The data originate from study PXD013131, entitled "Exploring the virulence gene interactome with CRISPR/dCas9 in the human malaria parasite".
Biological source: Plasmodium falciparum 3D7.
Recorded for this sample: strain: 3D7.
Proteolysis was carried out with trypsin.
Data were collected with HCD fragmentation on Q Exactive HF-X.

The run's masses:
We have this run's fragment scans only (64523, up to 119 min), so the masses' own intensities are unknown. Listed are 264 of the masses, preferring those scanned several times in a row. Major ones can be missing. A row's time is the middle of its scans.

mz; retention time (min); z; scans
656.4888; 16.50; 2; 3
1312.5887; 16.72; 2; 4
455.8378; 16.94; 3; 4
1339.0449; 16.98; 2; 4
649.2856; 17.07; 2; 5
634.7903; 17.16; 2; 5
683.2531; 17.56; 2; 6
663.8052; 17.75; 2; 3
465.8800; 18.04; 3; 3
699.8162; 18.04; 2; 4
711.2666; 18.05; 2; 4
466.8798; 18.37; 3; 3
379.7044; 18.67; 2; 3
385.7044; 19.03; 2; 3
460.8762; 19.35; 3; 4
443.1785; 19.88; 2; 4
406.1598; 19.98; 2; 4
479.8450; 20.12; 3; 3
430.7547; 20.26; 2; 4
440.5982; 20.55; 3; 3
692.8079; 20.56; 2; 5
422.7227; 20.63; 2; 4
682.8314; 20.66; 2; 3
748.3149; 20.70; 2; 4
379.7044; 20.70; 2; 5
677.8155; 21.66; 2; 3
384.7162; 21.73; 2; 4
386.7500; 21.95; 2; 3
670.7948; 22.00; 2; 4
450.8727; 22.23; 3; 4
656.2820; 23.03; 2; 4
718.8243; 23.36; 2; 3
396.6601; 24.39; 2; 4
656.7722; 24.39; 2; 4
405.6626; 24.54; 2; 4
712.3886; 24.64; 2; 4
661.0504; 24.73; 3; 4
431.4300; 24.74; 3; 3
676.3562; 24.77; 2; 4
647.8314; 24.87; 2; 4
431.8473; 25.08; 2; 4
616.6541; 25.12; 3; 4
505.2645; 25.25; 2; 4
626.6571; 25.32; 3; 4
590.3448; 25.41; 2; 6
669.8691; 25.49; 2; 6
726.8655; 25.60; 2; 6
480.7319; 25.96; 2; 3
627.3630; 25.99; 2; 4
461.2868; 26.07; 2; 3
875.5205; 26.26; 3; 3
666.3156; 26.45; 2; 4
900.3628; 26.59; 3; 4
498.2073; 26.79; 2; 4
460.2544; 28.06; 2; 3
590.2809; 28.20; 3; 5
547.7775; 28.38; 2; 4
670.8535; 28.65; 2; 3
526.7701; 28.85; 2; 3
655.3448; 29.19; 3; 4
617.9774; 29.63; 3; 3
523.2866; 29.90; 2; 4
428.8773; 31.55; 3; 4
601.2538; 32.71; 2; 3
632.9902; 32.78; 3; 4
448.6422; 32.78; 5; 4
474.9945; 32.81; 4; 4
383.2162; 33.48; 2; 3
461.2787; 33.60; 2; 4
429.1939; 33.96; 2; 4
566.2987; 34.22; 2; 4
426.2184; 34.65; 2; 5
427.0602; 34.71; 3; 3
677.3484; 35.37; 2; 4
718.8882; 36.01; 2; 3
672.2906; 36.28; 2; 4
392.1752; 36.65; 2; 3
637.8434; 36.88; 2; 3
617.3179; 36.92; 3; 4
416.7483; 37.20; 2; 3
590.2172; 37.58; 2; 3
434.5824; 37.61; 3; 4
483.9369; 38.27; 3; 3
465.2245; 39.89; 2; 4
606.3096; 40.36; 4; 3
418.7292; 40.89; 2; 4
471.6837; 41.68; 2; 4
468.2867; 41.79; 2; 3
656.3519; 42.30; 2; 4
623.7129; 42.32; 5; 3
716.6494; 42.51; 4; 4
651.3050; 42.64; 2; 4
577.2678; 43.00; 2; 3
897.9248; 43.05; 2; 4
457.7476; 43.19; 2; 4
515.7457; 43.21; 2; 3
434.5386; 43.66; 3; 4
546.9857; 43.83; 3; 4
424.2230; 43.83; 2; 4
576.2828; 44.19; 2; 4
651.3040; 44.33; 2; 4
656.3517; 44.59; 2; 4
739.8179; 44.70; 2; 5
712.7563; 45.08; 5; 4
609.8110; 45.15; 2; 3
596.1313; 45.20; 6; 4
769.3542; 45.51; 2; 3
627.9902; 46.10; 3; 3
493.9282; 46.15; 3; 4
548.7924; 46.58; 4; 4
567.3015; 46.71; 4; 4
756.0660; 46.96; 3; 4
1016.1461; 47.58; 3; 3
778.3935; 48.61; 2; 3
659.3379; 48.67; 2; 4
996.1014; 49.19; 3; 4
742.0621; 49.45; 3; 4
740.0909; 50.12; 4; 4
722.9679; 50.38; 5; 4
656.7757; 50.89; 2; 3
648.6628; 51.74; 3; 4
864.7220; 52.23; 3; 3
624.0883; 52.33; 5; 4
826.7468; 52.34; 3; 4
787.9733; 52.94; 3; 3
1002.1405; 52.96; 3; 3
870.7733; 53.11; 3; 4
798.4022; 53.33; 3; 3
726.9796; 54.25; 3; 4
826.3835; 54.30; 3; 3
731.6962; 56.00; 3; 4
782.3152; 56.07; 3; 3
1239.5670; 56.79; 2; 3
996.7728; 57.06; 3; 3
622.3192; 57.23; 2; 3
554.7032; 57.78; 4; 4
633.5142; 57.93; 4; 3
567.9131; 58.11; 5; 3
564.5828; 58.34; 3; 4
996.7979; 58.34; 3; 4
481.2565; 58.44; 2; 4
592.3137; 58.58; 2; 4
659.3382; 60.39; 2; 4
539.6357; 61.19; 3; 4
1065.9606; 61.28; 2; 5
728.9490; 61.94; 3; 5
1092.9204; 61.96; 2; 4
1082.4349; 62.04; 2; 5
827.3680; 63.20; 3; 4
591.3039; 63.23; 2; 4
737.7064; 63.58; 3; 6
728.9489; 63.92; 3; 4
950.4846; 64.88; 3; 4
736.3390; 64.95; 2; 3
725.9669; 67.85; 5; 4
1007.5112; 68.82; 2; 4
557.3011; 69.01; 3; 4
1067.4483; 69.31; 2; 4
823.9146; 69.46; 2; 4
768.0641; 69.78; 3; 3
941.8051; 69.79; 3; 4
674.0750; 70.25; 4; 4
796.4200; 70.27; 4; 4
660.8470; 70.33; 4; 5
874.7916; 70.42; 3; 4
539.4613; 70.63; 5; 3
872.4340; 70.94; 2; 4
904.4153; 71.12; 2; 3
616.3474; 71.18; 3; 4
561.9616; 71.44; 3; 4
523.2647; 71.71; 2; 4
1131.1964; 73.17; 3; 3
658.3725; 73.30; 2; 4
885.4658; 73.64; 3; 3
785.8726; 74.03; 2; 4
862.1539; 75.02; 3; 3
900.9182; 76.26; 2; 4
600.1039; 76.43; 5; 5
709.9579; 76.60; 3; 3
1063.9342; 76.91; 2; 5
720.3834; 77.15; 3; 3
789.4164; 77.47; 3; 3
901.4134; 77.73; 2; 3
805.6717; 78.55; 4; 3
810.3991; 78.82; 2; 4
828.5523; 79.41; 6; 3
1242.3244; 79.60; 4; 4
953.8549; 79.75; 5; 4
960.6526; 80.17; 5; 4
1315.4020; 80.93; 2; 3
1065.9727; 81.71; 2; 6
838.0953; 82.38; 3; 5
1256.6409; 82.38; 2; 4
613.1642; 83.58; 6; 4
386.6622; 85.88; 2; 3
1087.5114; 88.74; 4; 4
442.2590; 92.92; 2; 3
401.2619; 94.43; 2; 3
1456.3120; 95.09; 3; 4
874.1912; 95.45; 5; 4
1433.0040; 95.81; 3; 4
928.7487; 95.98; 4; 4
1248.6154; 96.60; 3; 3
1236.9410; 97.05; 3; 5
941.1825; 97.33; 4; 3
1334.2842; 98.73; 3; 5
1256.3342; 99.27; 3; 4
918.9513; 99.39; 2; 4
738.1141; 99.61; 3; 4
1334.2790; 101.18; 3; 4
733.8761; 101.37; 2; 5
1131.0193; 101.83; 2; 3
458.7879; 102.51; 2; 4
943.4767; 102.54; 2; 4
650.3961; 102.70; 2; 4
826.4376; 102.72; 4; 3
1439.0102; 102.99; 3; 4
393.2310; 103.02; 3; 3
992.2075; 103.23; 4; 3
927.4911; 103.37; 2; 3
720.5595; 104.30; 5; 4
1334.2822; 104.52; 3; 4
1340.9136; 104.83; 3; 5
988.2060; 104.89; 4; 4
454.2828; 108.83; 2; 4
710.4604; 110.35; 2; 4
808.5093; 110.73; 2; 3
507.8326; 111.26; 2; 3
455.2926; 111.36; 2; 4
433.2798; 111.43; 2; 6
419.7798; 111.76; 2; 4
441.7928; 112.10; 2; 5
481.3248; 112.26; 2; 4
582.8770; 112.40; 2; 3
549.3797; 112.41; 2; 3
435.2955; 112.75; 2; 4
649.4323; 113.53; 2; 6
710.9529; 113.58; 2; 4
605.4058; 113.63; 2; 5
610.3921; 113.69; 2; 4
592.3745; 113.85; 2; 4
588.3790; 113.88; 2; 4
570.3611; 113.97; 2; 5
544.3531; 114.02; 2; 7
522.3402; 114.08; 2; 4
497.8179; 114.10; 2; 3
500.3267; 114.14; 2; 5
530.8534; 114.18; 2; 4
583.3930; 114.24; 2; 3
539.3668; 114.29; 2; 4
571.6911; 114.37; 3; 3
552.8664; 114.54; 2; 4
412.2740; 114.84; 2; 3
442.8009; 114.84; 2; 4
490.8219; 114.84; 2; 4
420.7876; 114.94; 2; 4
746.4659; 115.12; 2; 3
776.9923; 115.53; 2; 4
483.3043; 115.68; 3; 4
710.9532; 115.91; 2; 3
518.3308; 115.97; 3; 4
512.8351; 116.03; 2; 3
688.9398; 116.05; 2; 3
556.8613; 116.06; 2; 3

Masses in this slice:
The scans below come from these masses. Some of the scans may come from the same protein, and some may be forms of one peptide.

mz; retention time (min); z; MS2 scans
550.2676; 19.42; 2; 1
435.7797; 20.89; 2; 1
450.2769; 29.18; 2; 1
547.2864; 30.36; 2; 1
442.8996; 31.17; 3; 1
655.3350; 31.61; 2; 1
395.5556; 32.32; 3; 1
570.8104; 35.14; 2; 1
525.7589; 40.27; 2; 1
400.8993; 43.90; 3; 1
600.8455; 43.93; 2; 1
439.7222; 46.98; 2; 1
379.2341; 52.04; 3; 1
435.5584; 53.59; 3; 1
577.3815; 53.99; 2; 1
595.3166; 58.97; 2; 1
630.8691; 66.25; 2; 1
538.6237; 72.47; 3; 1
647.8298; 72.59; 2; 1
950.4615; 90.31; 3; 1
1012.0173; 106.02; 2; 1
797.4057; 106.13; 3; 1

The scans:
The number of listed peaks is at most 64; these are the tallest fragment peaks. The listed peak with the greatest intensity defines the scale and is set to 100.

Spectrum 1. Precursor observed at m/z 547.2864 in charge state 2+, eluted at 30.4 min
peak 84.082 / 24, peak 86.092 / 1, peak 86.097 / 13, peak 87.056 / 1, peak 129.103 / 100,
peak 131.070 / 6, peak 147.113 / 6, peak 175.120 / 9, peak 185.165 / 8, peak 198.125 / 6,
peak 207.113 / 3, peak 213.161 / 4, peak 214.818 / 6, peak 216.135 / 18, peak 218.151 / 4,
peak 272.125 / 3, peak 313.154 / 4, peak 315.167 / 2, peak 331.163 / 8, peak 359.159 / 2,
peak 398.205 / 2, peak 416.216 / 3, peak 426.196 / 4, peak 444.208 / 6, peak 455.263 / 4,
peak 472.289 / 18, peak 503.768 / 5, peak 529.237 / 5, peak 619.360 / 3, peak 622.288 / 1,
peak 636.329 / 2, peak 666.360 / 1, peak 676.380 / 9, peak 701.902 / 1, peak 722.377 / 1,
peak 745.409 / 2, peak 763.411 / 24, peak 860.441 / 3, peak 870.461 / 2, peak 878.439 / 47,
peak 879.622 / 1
Shortlist:
- SKDSGFPSIR	99%
Assignments:
84.082  imm K-NH3
86.097  imm L/I
175.120  y1
198.125  b2-H2O
216.135  b2
313.154  b3-H2O
331.163  b3
455.263  y4-NH3
472.289  y4
503.768  y9++
619.360  y5
622.288  b6
676.380  y6
763.411  y7
878.439  y8

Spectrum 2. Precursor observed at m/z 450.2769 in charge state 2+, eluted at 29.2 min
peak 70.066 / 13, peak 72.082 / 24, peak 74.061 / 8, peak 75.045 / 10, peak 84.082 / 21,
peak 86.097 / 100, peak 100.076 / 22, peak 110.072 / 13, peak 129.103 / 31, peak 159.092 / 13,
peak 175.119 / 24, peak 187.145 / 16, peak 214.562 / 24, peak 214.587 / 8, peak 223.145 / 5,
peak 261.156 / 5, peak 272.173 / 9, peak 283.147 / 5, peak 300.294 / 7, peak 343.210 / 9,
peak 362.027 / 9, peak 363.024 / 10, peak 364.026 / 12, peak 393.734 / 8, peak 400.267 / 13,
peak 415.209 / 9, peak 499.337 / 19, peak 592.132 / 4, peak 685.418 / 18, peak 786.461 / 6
Shortlist:
- ITWVKPR	99%
Assignments:
70.066  imm P
72.082  imm V
74.061  imm T
84.082  imm K-NH3
86.097  imm L/I
159.092  imm W
175.119  y1
187.145  a2
272.173  y2
343.210  y5++
393.734  y6++
400.267  y3
499.337  y4
685.418  y5
786.461  y6

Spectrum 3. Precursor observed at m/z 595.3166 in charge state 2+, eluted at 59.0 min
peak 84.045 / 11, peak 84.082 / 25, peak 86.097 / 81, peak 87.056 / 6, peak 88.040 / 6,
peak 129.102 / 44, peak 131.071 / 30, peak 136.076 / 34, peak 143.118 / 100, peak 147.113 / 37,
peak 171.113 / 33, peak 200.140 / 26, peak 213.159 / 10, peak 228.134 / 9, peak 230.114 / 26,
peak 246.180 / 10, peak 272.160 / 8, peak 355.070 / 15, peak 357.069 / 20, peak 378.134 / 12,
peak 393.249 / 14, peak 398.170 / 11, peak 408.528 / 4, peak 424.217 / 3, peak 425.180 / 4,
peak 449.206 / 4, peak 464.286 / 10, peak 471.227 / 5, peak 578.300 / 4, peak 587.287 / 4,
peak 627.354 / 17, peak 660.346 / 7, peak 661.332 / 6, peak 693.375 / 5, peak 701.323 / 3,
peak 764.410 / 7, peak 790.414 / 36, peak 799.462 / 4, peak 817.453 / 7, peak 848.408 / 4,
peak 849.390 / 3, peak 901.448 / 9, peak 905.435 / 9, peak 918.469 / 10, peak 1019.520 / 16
Shortlist:
- GITQYYAFVK	99%
Assignments:
84.045  imm Q-NH3
84.082  imm K-NH3
86.097  imm L/I
129.102  y1-H2O
136.076  imm Y
143.118  a2
147.113  y1
171.113  b2
230.114  int(TQ)
246.180  y2
272.160  b3
393.249  y3
398.170  int(YYA)
464.286  y4
627.354  y5
790.414  y6
901.448  y7-NH3
918.469  y7
1019.520  y8

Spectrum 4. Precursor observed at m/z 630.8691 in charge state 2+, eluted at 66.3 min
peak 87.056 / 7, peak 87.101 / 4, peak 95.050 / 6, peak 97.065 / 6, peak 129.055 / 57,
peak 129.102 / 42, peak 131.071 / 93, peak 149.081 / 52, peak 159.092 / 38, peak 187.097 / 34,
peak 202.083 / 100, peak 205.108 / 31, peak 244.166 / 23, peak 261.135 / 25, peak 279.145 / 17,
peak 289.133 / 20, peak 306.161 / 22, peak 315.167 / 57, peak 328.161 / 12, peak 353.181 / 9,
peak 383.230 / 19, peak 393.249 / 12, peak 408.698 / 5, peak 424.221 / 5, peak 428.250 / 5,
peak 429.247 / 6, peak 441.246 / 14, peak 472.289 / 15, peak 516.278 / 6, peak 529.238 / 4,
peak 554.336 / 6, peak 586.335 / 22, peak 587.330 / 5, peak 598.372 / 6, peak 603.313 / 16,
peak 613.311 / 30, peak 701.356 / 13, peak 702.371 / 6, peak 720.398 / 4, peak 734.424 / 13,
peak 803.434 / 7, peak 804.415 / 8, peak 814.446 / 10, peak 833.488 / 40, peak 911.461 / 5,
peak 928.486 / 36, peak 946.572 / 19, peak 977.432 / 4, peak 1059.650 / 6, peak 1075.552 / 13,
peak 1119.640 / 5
Shortlist:
- SNLIVNNIVFK	99%
Assignments:
87.056  imm N
129.102  y1-H2O
202.083  b2
315.167  b3
328.161  int(VNN)
393.249  y3
428.250  b4
441.246  int(IVNN)
734.424  y6
833.488  y7
946.572  y8
1059.650  y9

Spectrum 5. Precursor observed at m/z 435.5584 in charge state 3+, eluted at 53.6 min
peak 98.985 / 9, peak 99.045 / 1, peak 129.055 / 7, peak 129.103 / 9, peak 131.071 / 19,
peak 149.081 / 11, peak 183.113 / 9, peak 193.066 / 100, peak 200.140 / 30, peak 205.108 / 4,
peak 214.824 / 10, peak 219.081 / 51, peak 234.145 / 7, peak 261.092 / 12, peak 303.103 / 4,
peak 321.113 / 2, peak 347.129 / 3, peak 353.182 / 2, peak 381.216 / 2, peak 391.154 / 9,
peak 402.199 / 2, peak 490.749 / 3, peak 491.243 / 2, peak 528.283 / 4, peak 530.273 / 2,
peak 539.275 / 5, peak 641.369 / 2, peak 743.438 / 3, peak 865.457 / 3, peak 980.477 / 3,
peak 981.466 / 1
Shortlist:
- NLPDSHLFFSK	99%
Assignments:
129.103  y1-H2O
200.140  a2
234.145  y2
381.216  y3
490.749  y8++
528.283  y4
530.273  y9-H2O++
539.275  y9++
641.369  y5
865.457  y7
980.477  y8

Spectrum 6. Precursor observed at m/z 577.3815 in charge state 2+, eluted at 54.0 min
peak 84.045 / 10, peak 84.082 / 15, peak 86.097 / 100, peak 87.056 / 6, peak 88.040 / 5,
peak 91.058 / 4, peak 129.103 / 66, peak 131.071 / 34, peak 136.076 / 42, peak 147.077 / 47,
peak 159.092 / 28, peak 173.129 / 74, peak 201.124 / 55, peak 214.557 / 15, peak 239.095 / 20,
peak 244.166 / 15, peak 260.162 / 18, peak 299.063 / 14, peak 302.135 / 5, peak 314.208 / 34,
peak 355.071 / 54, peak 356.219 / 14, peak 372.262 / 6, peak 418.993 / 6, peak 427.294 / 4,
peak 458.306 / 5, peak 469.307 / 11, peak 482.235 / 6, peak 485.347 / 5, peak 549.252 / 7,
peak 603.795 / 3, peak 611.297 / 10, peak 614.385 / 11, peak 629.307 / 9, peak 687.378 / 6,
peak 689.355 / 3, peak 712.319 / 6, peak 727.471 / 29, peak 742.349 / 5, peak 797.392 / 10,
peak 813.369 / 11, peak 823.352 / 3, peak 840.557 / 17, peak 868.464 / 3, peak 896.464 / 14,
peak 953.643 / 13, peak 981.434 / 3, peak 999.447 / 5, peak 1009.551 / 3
Shortlist:
- SILIIEIKPK	99%
Assignments:
84.045  imm E-H2O
84.082  imm K-NH3
86.097  imm L/I
129.103  y1-H2O
173.129  a2
201.124  b2
244.166  y2
314.208  b3
356.219  int(IIE)
372.262  y3
427.294  b4
469.307  int(LIIE)
485.347  y4
614.385  y5
727.471  y6
840.557  y7
953.643  y8

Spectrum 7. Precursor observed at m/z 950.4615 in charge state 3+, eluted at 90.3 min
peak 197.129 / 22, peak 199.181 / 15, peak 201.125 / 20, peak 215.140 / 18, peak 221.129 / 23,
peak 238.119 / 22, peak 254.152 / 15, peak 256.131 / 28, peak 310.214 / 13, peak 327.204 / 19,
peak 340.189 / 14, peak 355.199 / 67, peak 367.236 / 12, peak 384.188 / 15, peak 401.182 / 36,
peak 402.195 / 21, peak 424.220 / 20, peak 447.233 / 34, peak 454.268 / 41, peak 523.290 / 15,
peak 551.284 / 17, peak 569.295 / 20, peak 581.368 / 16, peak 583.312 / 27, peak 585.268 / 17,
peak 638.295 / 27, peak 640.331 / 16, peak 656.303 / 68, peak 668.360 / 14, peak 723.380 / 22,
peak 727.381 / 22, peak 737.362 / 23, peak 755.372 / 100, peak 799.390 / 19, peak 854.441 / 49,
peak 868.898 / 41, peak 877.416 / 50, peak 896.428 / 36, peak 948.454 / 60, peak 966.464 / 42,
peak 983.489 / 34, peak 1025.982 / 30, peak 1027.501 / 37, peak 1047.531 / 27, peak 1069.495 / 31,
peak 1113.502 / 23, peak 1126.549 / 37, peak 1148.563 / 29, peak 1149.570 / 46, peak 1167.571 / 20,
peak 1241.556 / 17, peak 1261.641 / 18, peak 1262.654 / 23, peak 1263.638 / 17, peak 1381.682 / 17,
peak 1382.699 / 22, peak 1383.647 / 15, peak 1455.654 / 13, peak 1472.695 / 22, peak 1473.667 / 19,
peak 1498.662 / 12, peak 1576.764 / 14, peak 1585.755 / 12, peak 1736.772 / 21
Shortlist: no confident match

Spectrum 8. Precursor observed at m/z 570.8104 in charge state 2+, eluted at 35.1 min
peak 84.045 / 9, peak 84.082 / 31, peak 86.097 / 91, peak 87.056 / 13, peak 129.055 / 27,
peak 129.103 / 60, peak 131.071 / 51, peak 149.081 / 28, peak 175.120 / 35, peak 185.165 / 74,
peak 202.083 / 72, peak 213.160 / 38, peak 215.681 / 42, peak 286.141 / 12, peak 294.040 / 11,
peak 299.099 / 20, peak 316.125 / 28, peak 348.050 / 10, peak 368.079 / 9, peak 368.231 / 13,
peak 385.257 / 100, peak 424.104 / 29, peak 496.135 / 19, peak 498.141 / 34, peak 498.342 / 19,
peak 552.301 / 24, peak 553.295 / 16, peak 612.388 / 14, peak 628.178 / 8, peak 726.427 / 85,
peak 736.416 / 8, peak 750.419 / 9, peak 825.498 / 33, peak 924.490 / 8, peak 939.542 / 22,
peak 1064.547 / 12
Shortlist:
- SNNVNNIPLR	99%
Assignments:
86.097  imm L/I
87.056  imm N
175.120  y1
202.083  b2
299.099  b3-NH3
316.125  b3
368.231  y3-NH3
385.257  y3
498.342  y4
612.388  y5
726.427  y6
825.498  y7
939.542  y8

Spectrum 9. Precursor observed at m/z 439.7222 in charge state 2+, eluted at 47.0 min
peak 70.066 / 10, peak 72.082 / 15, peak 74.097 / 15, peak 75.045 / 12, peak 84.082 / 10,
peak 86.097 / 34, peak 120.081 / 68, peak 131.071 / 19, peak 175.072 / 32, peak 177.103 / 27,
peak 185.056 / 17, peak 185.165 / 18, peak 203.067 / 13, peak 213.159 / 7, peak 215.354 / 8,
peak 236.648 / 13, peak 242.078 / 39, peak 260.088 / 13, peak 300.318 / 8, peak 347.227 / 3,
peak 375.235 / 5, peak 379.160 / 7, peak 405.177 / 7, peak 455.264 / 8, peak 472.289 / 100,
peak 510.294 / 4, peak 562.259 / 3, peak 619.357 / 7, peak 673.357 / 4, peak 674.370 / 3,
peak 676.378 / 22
Compared with scan 1, the neutral mass is about 215.13 Da lighter. The peaks in common include that scan's y4, y5 and y6.
Shortlist:
- DSGFPSIR	99%
Assignments:
70.066  imm P
86.097  imm L/I
120.081  imm F
175.072  a2
185.056  b2-H2O
203.067  b2
236.648  y4++
242.078  b3-H2O
260.088  b3
375.235  y3
455.264  y4-NH3
472.289  y4
619.357  y5
676.378  y6

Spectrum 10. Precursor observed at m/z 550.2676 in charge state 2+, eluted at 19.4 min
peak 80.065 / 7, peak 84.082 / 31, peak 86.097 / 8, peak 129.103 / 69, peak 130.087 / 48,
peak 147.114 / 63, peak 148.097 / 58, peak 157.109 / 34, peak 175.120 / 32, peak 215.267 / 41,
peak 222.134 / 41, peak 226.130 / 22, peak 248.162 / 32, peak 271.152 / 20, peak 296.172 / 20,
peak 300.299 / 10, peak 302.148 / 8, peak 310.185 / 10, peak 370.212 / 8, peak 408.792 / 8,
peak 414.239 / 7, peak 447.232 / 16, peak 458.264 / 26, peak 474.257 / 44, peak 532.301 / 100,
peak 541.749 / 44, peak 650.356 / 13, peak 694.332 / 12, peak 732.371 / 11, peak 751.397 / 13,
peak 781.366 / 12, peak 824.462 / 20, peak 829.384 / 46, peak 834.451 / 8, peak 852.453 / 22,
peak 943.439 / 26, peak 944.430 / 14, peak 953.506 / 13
Shortlist:
- RNPYYSSGR	99%
Assignments:
157.109  y1-H2O
175.120  y1
271.152  b2
302.148  y3-NH3
541.749  prec-NH3++
694.332  b5
781.366  b6
829.384  y7
943.439  y8

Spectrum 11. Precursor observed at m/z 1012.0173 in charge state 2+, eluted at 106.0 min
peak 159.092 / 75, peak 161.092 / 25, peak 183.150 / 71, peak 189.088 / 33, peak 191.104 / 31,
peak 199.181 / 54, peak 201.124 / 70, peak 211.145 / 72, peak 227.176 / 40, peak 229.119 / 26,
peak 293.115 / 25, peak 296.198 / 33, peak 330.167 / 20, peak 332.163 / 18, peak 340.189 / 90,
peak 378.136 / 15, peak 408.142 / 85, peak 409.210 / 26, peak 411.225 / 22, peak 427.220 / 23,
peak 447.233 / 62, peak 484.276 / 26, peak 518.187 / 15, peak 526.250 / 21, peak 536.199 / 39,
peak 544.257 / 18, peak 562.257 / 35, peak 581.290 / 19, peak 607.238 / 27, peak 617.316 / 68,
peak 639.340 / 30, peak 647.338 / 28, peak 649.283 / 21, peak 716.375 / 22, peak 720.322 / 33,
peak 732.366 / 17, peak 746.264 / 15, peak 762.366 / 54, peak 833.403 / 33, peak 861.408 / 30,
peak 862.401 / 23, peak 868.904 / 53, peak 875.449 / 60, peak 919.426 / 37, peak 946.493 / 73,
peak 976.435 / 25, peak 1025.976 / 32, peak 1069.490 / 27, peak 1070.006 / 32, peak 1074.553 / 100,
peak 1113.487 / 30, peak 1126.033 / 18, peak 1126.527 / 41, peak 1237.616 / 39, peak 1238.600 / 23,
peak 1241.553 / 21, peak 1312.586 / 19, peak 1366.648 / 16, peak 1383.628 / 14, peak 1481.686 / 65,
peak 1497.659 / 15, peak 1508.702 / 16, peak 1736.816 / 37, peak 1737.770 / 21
Shortlist:
- LIEQYDLAQYEDIISIP	99%
Assignments:
199.181  a2
211.145  y2-H2O
227.176  b2
408.142  int(YED)
484.276  b4
536.199  int(EQYD)
647.338  b5
762.366  b6
875.449  b7
946.493  b8
1074.553  b9
1237.616  b10
1366.648  b11
1481.686  b12

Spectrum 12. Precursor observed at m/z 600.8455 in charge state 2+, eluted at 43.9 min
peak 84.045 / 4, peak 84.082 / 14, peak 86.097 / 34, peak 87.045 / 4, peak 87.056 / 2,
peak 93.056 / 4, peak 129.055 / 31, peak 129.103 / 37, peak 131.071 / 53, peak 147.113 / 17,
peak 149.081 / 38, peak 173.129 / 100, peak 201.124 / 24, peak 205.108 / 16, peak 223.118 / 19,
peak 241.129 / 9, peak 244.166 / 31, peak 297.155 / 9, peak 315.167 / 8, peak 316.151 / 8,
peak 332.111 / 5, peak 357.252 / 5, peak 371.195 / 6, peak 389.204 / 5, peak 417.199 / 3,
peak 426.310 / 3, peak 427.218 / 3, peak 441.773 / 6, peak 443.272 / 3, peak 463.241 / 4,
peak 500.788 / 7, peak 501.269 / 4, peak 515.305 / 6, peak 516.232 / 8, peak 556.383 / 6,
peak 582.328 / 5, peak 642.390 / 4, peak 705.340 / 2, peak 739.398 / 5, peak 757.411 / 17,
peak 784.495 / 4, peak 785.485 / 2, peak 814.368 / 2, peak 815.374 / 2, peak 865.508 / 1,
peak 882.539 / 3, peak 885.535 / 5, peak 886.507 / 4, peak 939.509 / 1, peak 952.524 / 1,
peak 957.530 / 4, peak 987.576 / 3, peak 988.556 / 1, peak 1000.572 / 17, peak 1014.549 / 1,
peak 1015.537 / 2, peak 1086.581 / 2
Shortlist:
- SIDTDIAKIPK	99%
Assignments:
84.082  imm K-NH3
86.097  imm L/I
129.103  y1-H2O
147.113  y1
173.129  a2
201.124  b2
244.166  y2
316.151  b3
332.111  int(DTD)
357.252  y3
389.204  a4
417.199  b4
426.310  int(IAKI)
443.272  y8++
500.788  y9++
556.383  y5
784.495  y7
885.535  y8
939.509  b9-H2O
957.530  b9
1000.572  y9

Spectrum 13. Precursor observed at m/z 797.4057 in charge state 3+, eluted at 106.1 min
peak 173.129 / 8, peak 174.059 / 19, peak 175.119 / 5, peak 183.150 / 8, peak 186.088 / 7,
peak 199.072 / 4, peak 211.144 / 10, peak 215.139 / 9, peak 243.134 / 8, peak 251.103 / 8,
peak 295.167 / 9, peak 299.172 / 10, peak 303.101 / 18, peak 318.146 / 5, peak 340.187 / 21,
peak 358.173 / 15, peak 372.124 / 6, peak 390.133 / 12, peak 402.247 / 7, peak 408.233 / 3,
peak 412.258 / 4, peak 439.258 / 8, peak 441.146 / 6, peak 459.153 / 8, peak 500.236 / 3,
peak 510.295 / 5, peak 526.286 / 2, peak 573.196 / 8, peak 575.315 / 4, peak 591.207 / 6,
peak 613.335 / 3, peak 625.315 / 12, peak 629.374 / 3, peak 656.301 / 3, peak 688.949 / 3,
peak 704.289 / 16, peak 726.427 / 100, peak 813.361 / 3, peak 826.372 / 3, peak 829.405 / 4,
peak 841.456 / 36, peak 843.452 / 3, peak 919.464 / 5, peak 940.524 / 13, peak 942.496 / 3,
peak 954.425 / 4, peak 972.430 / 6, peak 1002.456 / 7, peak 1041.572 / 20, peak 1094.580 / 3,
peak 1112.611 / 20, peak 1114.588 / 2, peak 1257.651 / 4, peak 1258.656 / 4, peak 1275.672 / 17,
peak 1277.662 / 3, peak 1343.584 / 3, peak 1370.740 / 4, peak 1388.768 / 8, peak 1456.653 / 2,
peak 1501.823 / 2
Shortlist:
- (ac)-MESSNIGQILYATVDPNINIR	99%
Assignments:
174.059  b1
175.119  y1
186.088  int(GQ)
299.172  int(IGQ)
303.101  b2
372.124  b3-H2O
390.133  b3
402.247  y3
412.258  int(IGQI)
459.153  b4-H2O
573.196  b5-H2O
591.207  b5
629.374  y5
704.289  b6
726.427  y6
841.456  y7
940.524  y8
1002.456  b9
1041.572  y9
1112.611  y10
1257.651  y11-H2O
1258.656  y11-NH3
1275.672  y11
1370.740  y12-H2O
1388.768  y12

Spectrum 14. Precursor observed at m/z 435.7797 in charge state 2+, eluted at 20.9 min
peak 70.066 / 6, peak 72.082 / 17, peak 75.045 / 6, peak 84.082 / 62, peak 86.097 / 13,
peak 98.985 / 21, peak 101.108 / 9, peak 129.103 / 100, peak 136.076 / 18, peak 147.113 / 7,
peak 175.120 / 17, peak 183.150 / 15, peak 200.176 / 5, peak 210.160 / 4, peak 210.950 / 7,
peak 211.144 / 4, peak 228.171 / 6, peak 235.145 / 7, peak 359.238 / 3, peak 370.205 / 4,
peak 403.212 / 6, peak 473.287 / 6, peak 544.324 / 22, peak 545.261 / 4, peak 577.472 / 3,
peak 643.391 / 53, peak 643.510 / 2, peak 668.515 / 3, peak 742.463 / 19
Shortlist:
- KVVANALR	99%
Assignments:
72.082  imm V
84.082  imm K-NH3
86.097  imm L/I
101.108  a1
175.120  y1
200.176  a2
210.160  b2-H2O
211.144  b2-NH3
228.171  b2
359.238  y3
473.287  y4
544.324  y5
643.391  y6
742.463  y7

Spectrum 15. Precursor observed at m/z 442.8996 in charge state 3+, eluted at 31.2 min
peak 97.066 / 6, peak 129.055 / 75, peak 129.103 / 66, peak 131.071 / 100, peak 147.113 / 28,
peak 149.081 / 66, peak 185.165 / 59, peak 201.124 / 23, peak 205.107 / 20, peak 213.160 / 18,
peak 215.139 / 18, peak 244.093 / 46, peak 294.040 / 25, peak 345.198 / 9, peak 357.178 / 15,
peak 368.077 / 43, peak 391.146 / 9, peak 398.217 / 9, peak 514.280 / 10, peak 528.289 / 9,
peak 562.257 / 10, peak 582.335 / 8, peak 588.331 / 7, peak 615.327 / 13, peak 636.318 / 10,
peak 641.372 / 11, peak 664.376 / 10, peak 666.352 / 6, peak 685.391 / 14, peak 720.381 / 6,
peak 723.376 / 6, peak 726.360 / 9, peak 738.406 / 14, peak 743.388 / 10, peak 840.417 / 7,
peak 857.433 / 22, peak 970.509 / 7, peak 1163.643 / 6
Shortlist:
- IDQINQTVHMK	99%
Assignments:
129.103  y1-H2O
147.113  y1
201.124  a2
357.178  b3
514.280  y4
615.327  y5
726.360  y6-NH3
743.388  y6
857.433  y7
970.509  y8

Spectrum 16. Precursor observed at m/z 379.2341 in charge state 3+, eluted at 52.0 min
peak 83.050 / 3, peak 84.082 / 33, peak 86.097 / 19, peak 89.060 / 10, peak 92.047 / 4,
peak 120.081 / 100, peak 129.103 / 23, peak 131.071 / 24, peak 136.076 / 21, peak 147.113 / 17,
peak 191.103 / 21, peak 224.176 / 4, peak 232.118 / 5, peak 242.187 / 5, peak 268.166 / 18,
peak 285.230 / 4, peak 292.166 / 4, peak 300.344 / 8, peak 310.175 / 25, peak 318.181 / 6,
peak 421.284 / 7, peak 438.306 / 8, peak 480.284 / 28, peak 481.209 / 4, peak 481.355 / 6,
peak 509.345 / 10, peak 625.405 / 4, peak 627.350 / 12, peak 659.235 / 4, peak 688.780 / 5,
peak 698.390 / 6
Shortlist:
- KLPVAFGLYK	99%
Assignments:
84.082  imm K-NH3
86.097  imm L/I
120.081  imm F
129.103  y1-H2O
136.076  imm Y
147.113  y1
224.176  b2-H2O
242.187  b2
268.166  int(PVA)
292.166  y2-H2O
310.175  y2
318.181  int(VAF)
421.284  b4-NH3
438.306  b4
480.284  y4
509.345  b5
627.350  y5
698.390  y6

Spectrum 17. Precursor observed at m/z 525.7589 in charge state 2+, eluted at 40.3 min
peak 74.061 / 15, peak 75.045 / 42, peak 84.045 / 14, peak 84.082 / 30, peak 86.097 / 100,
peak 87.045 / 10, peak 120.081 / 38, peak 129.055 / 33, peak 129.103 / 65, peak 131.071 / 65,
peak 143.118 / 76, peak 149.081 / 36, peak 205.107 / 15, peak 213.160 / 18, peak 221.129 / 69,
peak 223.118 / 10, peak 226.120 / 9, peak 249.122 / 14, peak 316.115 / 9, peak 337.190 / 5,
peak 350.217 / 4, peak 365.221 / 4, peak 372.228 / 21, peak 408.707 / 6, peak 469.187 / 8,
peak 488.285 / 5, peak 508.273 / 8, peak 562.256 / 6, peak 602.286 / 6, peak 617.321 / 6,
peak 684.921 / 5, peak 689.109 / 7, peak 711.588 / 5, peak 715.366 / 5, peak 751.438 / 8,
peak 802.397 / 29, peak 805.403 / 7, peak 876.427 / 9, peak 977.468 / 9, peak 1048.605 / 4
Shortlist:
- TFSLDDPQK	99%
Assignments:
74.061  a1
84.045  imm Q-NH3
84.082  imm K-NH3
86.097  imm L/I
120.081  imm F
129.103  y1-H2O
221.129  a2
249.122  b2
372.228  y3
602.286  y5
715.366  y6
802.397  y7

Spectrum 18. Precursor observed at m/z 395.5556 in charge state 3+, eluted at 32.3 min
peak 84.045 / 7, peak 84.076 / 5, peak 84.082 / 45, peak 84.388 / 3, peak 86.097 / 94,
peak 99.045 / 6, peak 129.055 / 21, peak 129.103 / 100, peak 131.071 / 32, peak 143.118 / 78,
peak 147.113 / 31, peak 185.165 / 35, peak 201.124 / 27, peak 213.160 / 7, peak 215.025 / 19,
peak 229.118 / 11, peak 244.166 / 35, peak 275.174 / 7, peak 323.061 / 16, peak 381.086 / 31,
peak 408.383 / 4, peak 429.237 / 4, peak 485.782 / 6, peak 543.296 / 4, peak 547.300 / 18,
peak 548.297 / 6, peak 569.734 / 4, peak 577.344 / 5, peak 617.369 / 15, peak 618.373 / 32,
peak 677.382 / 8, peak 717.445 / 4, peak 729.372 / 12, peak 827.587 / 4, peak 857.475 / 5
Shortlist:
- VDIKNEELPK	99%
Assignments:
84.045  imm E-H2O
84.082  imm K-NH3
86.097  imm L/I
129.103  y1-H2O
147.113  y1
244.166  y2
429.237  y7++
485.782  y8++
543.296  y9++
729.372  y6
857.475  y7

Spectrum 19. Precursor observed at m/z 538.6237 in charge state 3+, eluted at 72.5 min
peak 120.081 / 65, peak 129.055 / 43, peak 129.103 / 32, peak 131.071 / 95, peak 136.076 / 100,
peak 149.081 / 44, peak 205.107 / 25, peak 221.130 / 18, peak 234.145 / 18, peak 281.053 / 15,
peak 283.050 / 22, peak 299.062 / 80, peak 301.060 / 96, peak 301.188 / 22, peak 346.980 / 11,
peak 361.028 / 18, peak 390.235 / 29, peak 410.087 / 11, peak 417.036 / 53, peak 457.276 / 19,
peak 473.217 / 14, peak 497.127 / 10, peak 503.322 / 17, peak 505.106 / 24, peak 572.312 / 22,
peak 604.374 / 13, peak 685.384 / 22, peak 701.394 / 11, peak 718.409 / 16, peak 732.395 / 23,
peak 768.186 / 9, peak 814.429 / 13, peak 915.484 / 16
Shortlist:
- VMNQLLTEIDGVGPK	90%
Assignments:
129.103  y1-H2O
301.188  y3
457.276  y5
473.217  b4
572.312  y6
685.384  y7
814.429  y8
915.484  y9

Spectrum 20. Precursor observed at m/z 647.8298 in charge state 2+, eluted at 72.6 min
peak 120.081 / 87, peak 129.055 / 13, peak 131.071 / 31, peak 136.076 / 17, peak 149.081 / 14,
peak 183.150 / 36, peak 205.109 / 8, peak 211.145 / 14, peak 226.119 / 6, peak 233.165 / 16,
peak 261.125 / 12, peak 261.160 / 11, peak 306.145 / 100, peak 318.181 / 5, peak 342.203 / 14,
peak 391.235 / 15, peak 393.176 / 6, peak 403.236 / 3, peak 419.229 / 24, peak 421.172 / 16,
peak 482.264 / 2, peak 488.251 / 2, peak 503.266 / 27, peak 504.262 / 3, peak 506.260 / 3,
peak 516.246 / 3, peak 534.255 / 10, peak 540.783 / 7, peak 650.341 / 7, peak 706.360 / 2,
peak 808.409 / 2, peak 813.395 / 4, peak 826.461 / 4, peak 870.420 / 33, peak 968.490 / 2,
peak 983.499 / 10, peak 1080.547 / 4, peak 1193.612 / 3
Shortlist:
- VDPLGYFPQMK	99%
Assignments:
120.081  imm F
136.076  imm Y
261.125  y2-NH3
482.264  b5
503.266  y4
540.783  y9++
650.341  y5
813.395  y6
870.420  y7
983.499  y8
1080.547  y9

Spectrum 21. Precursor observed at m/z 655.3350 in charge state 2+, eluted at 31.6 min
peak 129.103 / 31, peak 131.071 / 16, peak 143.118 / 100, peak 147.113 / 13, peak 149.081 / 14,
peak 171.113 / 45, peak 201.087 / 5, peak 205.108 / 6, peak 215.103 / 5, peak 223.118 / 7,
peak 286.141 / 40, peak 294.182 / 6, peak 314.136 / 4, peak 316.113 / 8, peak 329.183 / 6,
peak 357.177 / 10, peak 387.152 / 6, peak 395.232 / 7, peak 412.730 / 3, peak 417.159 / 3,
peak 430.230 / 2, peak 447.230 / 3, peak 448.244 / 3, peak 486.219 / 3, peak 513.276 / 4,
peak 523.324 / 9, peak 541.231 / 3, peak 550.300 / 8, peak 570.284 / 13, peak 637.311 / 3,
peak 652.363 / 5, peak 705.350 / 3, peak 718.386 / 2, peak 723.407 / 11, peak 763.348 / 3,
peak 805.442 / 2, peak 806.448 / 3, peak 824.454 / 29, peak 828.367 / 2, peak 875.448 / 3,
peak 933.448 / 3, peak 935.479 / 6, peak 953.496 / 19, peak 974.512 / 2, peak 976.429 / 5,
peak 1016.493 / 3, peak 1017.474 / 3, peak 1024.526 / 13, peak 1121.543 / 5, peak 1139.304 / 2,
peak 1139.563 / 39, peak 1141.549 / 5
Shortlist:
- AVDAETAEKTFK	75%
Assignments:
129.103  y1-H2O
143.118  a2
147.113  y1
171.113  b2
201.087  int(AE)
215.103  int(VD)
286.141  b3
294.182  y2
316.113  int(DAE)
329.183  a4
357.177  b4
395.232  y3
412.730  y7++
417.159  int(DAET)
430.230  int(TAEK)
486.219  b5
523.324  y4
570.284  y10++
652.363  y5
723.407  y6
806.448  y7-H2O
824.454  y7
935.479  y8-H2O
953.496  y8
1016.493  b10
1024.526  y9
1121.543  y10-H2O
1139.563  y10

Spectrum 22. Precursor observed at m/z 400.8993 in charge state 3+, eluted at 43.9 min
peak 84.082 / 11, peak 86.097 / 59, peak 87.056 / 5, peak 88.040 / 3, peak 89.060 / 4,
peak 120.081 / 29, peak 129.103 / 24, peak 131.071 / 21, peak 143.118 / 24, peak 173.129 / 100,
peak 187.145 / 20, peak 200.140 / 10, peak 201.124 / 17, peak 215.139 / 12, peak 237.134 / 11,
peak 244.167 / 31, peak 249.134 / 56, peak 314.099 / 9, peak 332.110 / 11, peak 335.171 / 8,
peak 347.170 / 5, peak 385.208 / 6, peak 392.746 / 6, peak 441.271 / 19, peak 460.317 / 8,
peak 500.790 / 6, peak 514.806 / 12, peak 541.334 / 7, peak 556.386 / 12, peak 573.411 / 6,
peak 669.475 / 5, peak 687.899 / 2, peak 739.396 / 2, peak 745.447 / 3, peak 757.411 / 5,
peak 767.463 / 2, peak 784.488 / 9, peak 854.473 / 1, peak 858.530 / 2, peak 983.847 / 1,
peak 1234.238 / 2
The same neutral mass as scan 12, at another charge and at about the same time. Recurring here: scan 12's b2, y2, y5, y7 and y9++.
Shortlist:
- SIDTDIAKIPK	99%
Assignments:
84.082  imm K-NH3
86.097  imm L/I
88.040  imm D
129.103  y1-H2O
173.129  a2
200.140  int(AK)
201.124  b2
244.167  y2
314.099  int(DTD-H2O)
332.110  int(DTD)
392.746  y7++
500.790  y9++
556.386  y5
669.475  y6
767.463  y7-NH3
784.488  y7

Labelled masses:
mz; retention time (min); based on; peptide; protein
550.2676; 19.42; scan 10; RNPYYSSGR; RNA helicase (Q8IL13)
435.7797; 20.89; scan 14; KVVANALR; ATP-dependent protease ATPase subunit ClpY (Q8I377)
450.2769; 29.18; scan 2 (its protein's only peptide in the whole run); ITWVKPR; 26S proteasome regulatory subunit RPN9, putative (Q8IJA0) (rests on one peptide)
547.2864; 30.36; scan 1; SKDSGFPSIR; Inner membrane complex protein 1g, putative (Q8I3K7)
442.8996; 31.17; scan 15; IDQINQTVHMK; Eukaryotic translation initiation factor 3 subunit M (Q8I1Q5)
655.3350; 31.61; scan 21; AVDAETAEKTFK (uncertain); -
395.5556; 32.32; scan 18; VDIKNEELPK; ATP-dependent protease ATPase subunit ClpY (Q8I377)
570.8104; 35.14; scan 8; SNNVNNIPLR; RNA helicase (Q8IL13)
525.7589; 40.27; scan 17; TFSLDDPQK; Rhoptry-associated protein 3 (Q8I485)
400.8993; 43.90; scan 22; SIDTDIAKIPK; Elongation factor 1-beta (Q8I320)
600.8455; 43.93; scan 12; SIDTDIAKIPK; Elongation factor 1-beta (Q8I320)
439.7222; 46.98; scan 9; DSGFPSIR; Inner membrane complex protein 1g, putative (Q8I3K7)
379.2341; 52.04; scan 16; KLPVAFGLYK; Elongation factor 1-beta (Q8I320)
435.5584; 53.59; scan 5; NLPDSHLFFSK; Rhoptry protein (Q8I5C6)
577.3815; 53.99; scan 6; SILIIEIKPK; Elongation factor 1-beta (Q8I320)
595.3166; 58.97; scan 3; GITQYYAFVK; RNA helicase (O97285)
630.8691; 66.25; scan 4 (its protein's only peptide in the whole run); SNLIVNNIVFK; ER membrane protein complex subunit 7, putative (Q8IEL0) (rests on one peptide)
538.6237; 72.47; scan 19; VMNQLLTEIDGVGPK; Cell division cycle protein 48 homologue, putative (C6KT34)
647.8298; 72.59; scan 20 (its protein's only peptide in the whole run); VDPLGYFPQMK; V-type proton ATPase subunit (Q8IKJ0) (rests on one peptide)
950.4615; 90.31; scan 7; unknown; -
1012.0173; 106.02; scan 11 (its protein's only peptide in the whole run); LIEQYDLAQYEDIISIP; CST complex subunit STN1 (Q8II42) (rests on one peptide)
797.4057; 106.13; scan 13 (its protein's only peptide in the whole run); (ac)-MESSNIGQILYATVDPNINIR; Importin subunit beta, putative (Q8IAY9) (rests on one peptide)

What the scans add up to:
- Scans 1 and 9: 2 peptides of Inner membrane complex protein 1g, putative (PF3D7_0525800, Q8I3K7). These scans cover residues 274-283 of its 300 residues.
- Scans 6, 12, 16 and 22: 3 peptides of Elongation factor 1-beta (PF3D7_0913200, Q8I320). These scans cover residues 154-174 and 193-202 of its 276 residues.
- Scans 8 and 10: 2 peptides of RNA helicase (PF3D7_1445900, Q8IL13). These scans cover residues 503-521 of its 527 residues.
- Scans 14 and 18: 2 peptides of ATP-dependent protease ATPase subunit ClpY (PF3D7_0907400, Q8I377). These scans cover residues 414-423 and 506-513 of its 922 residues.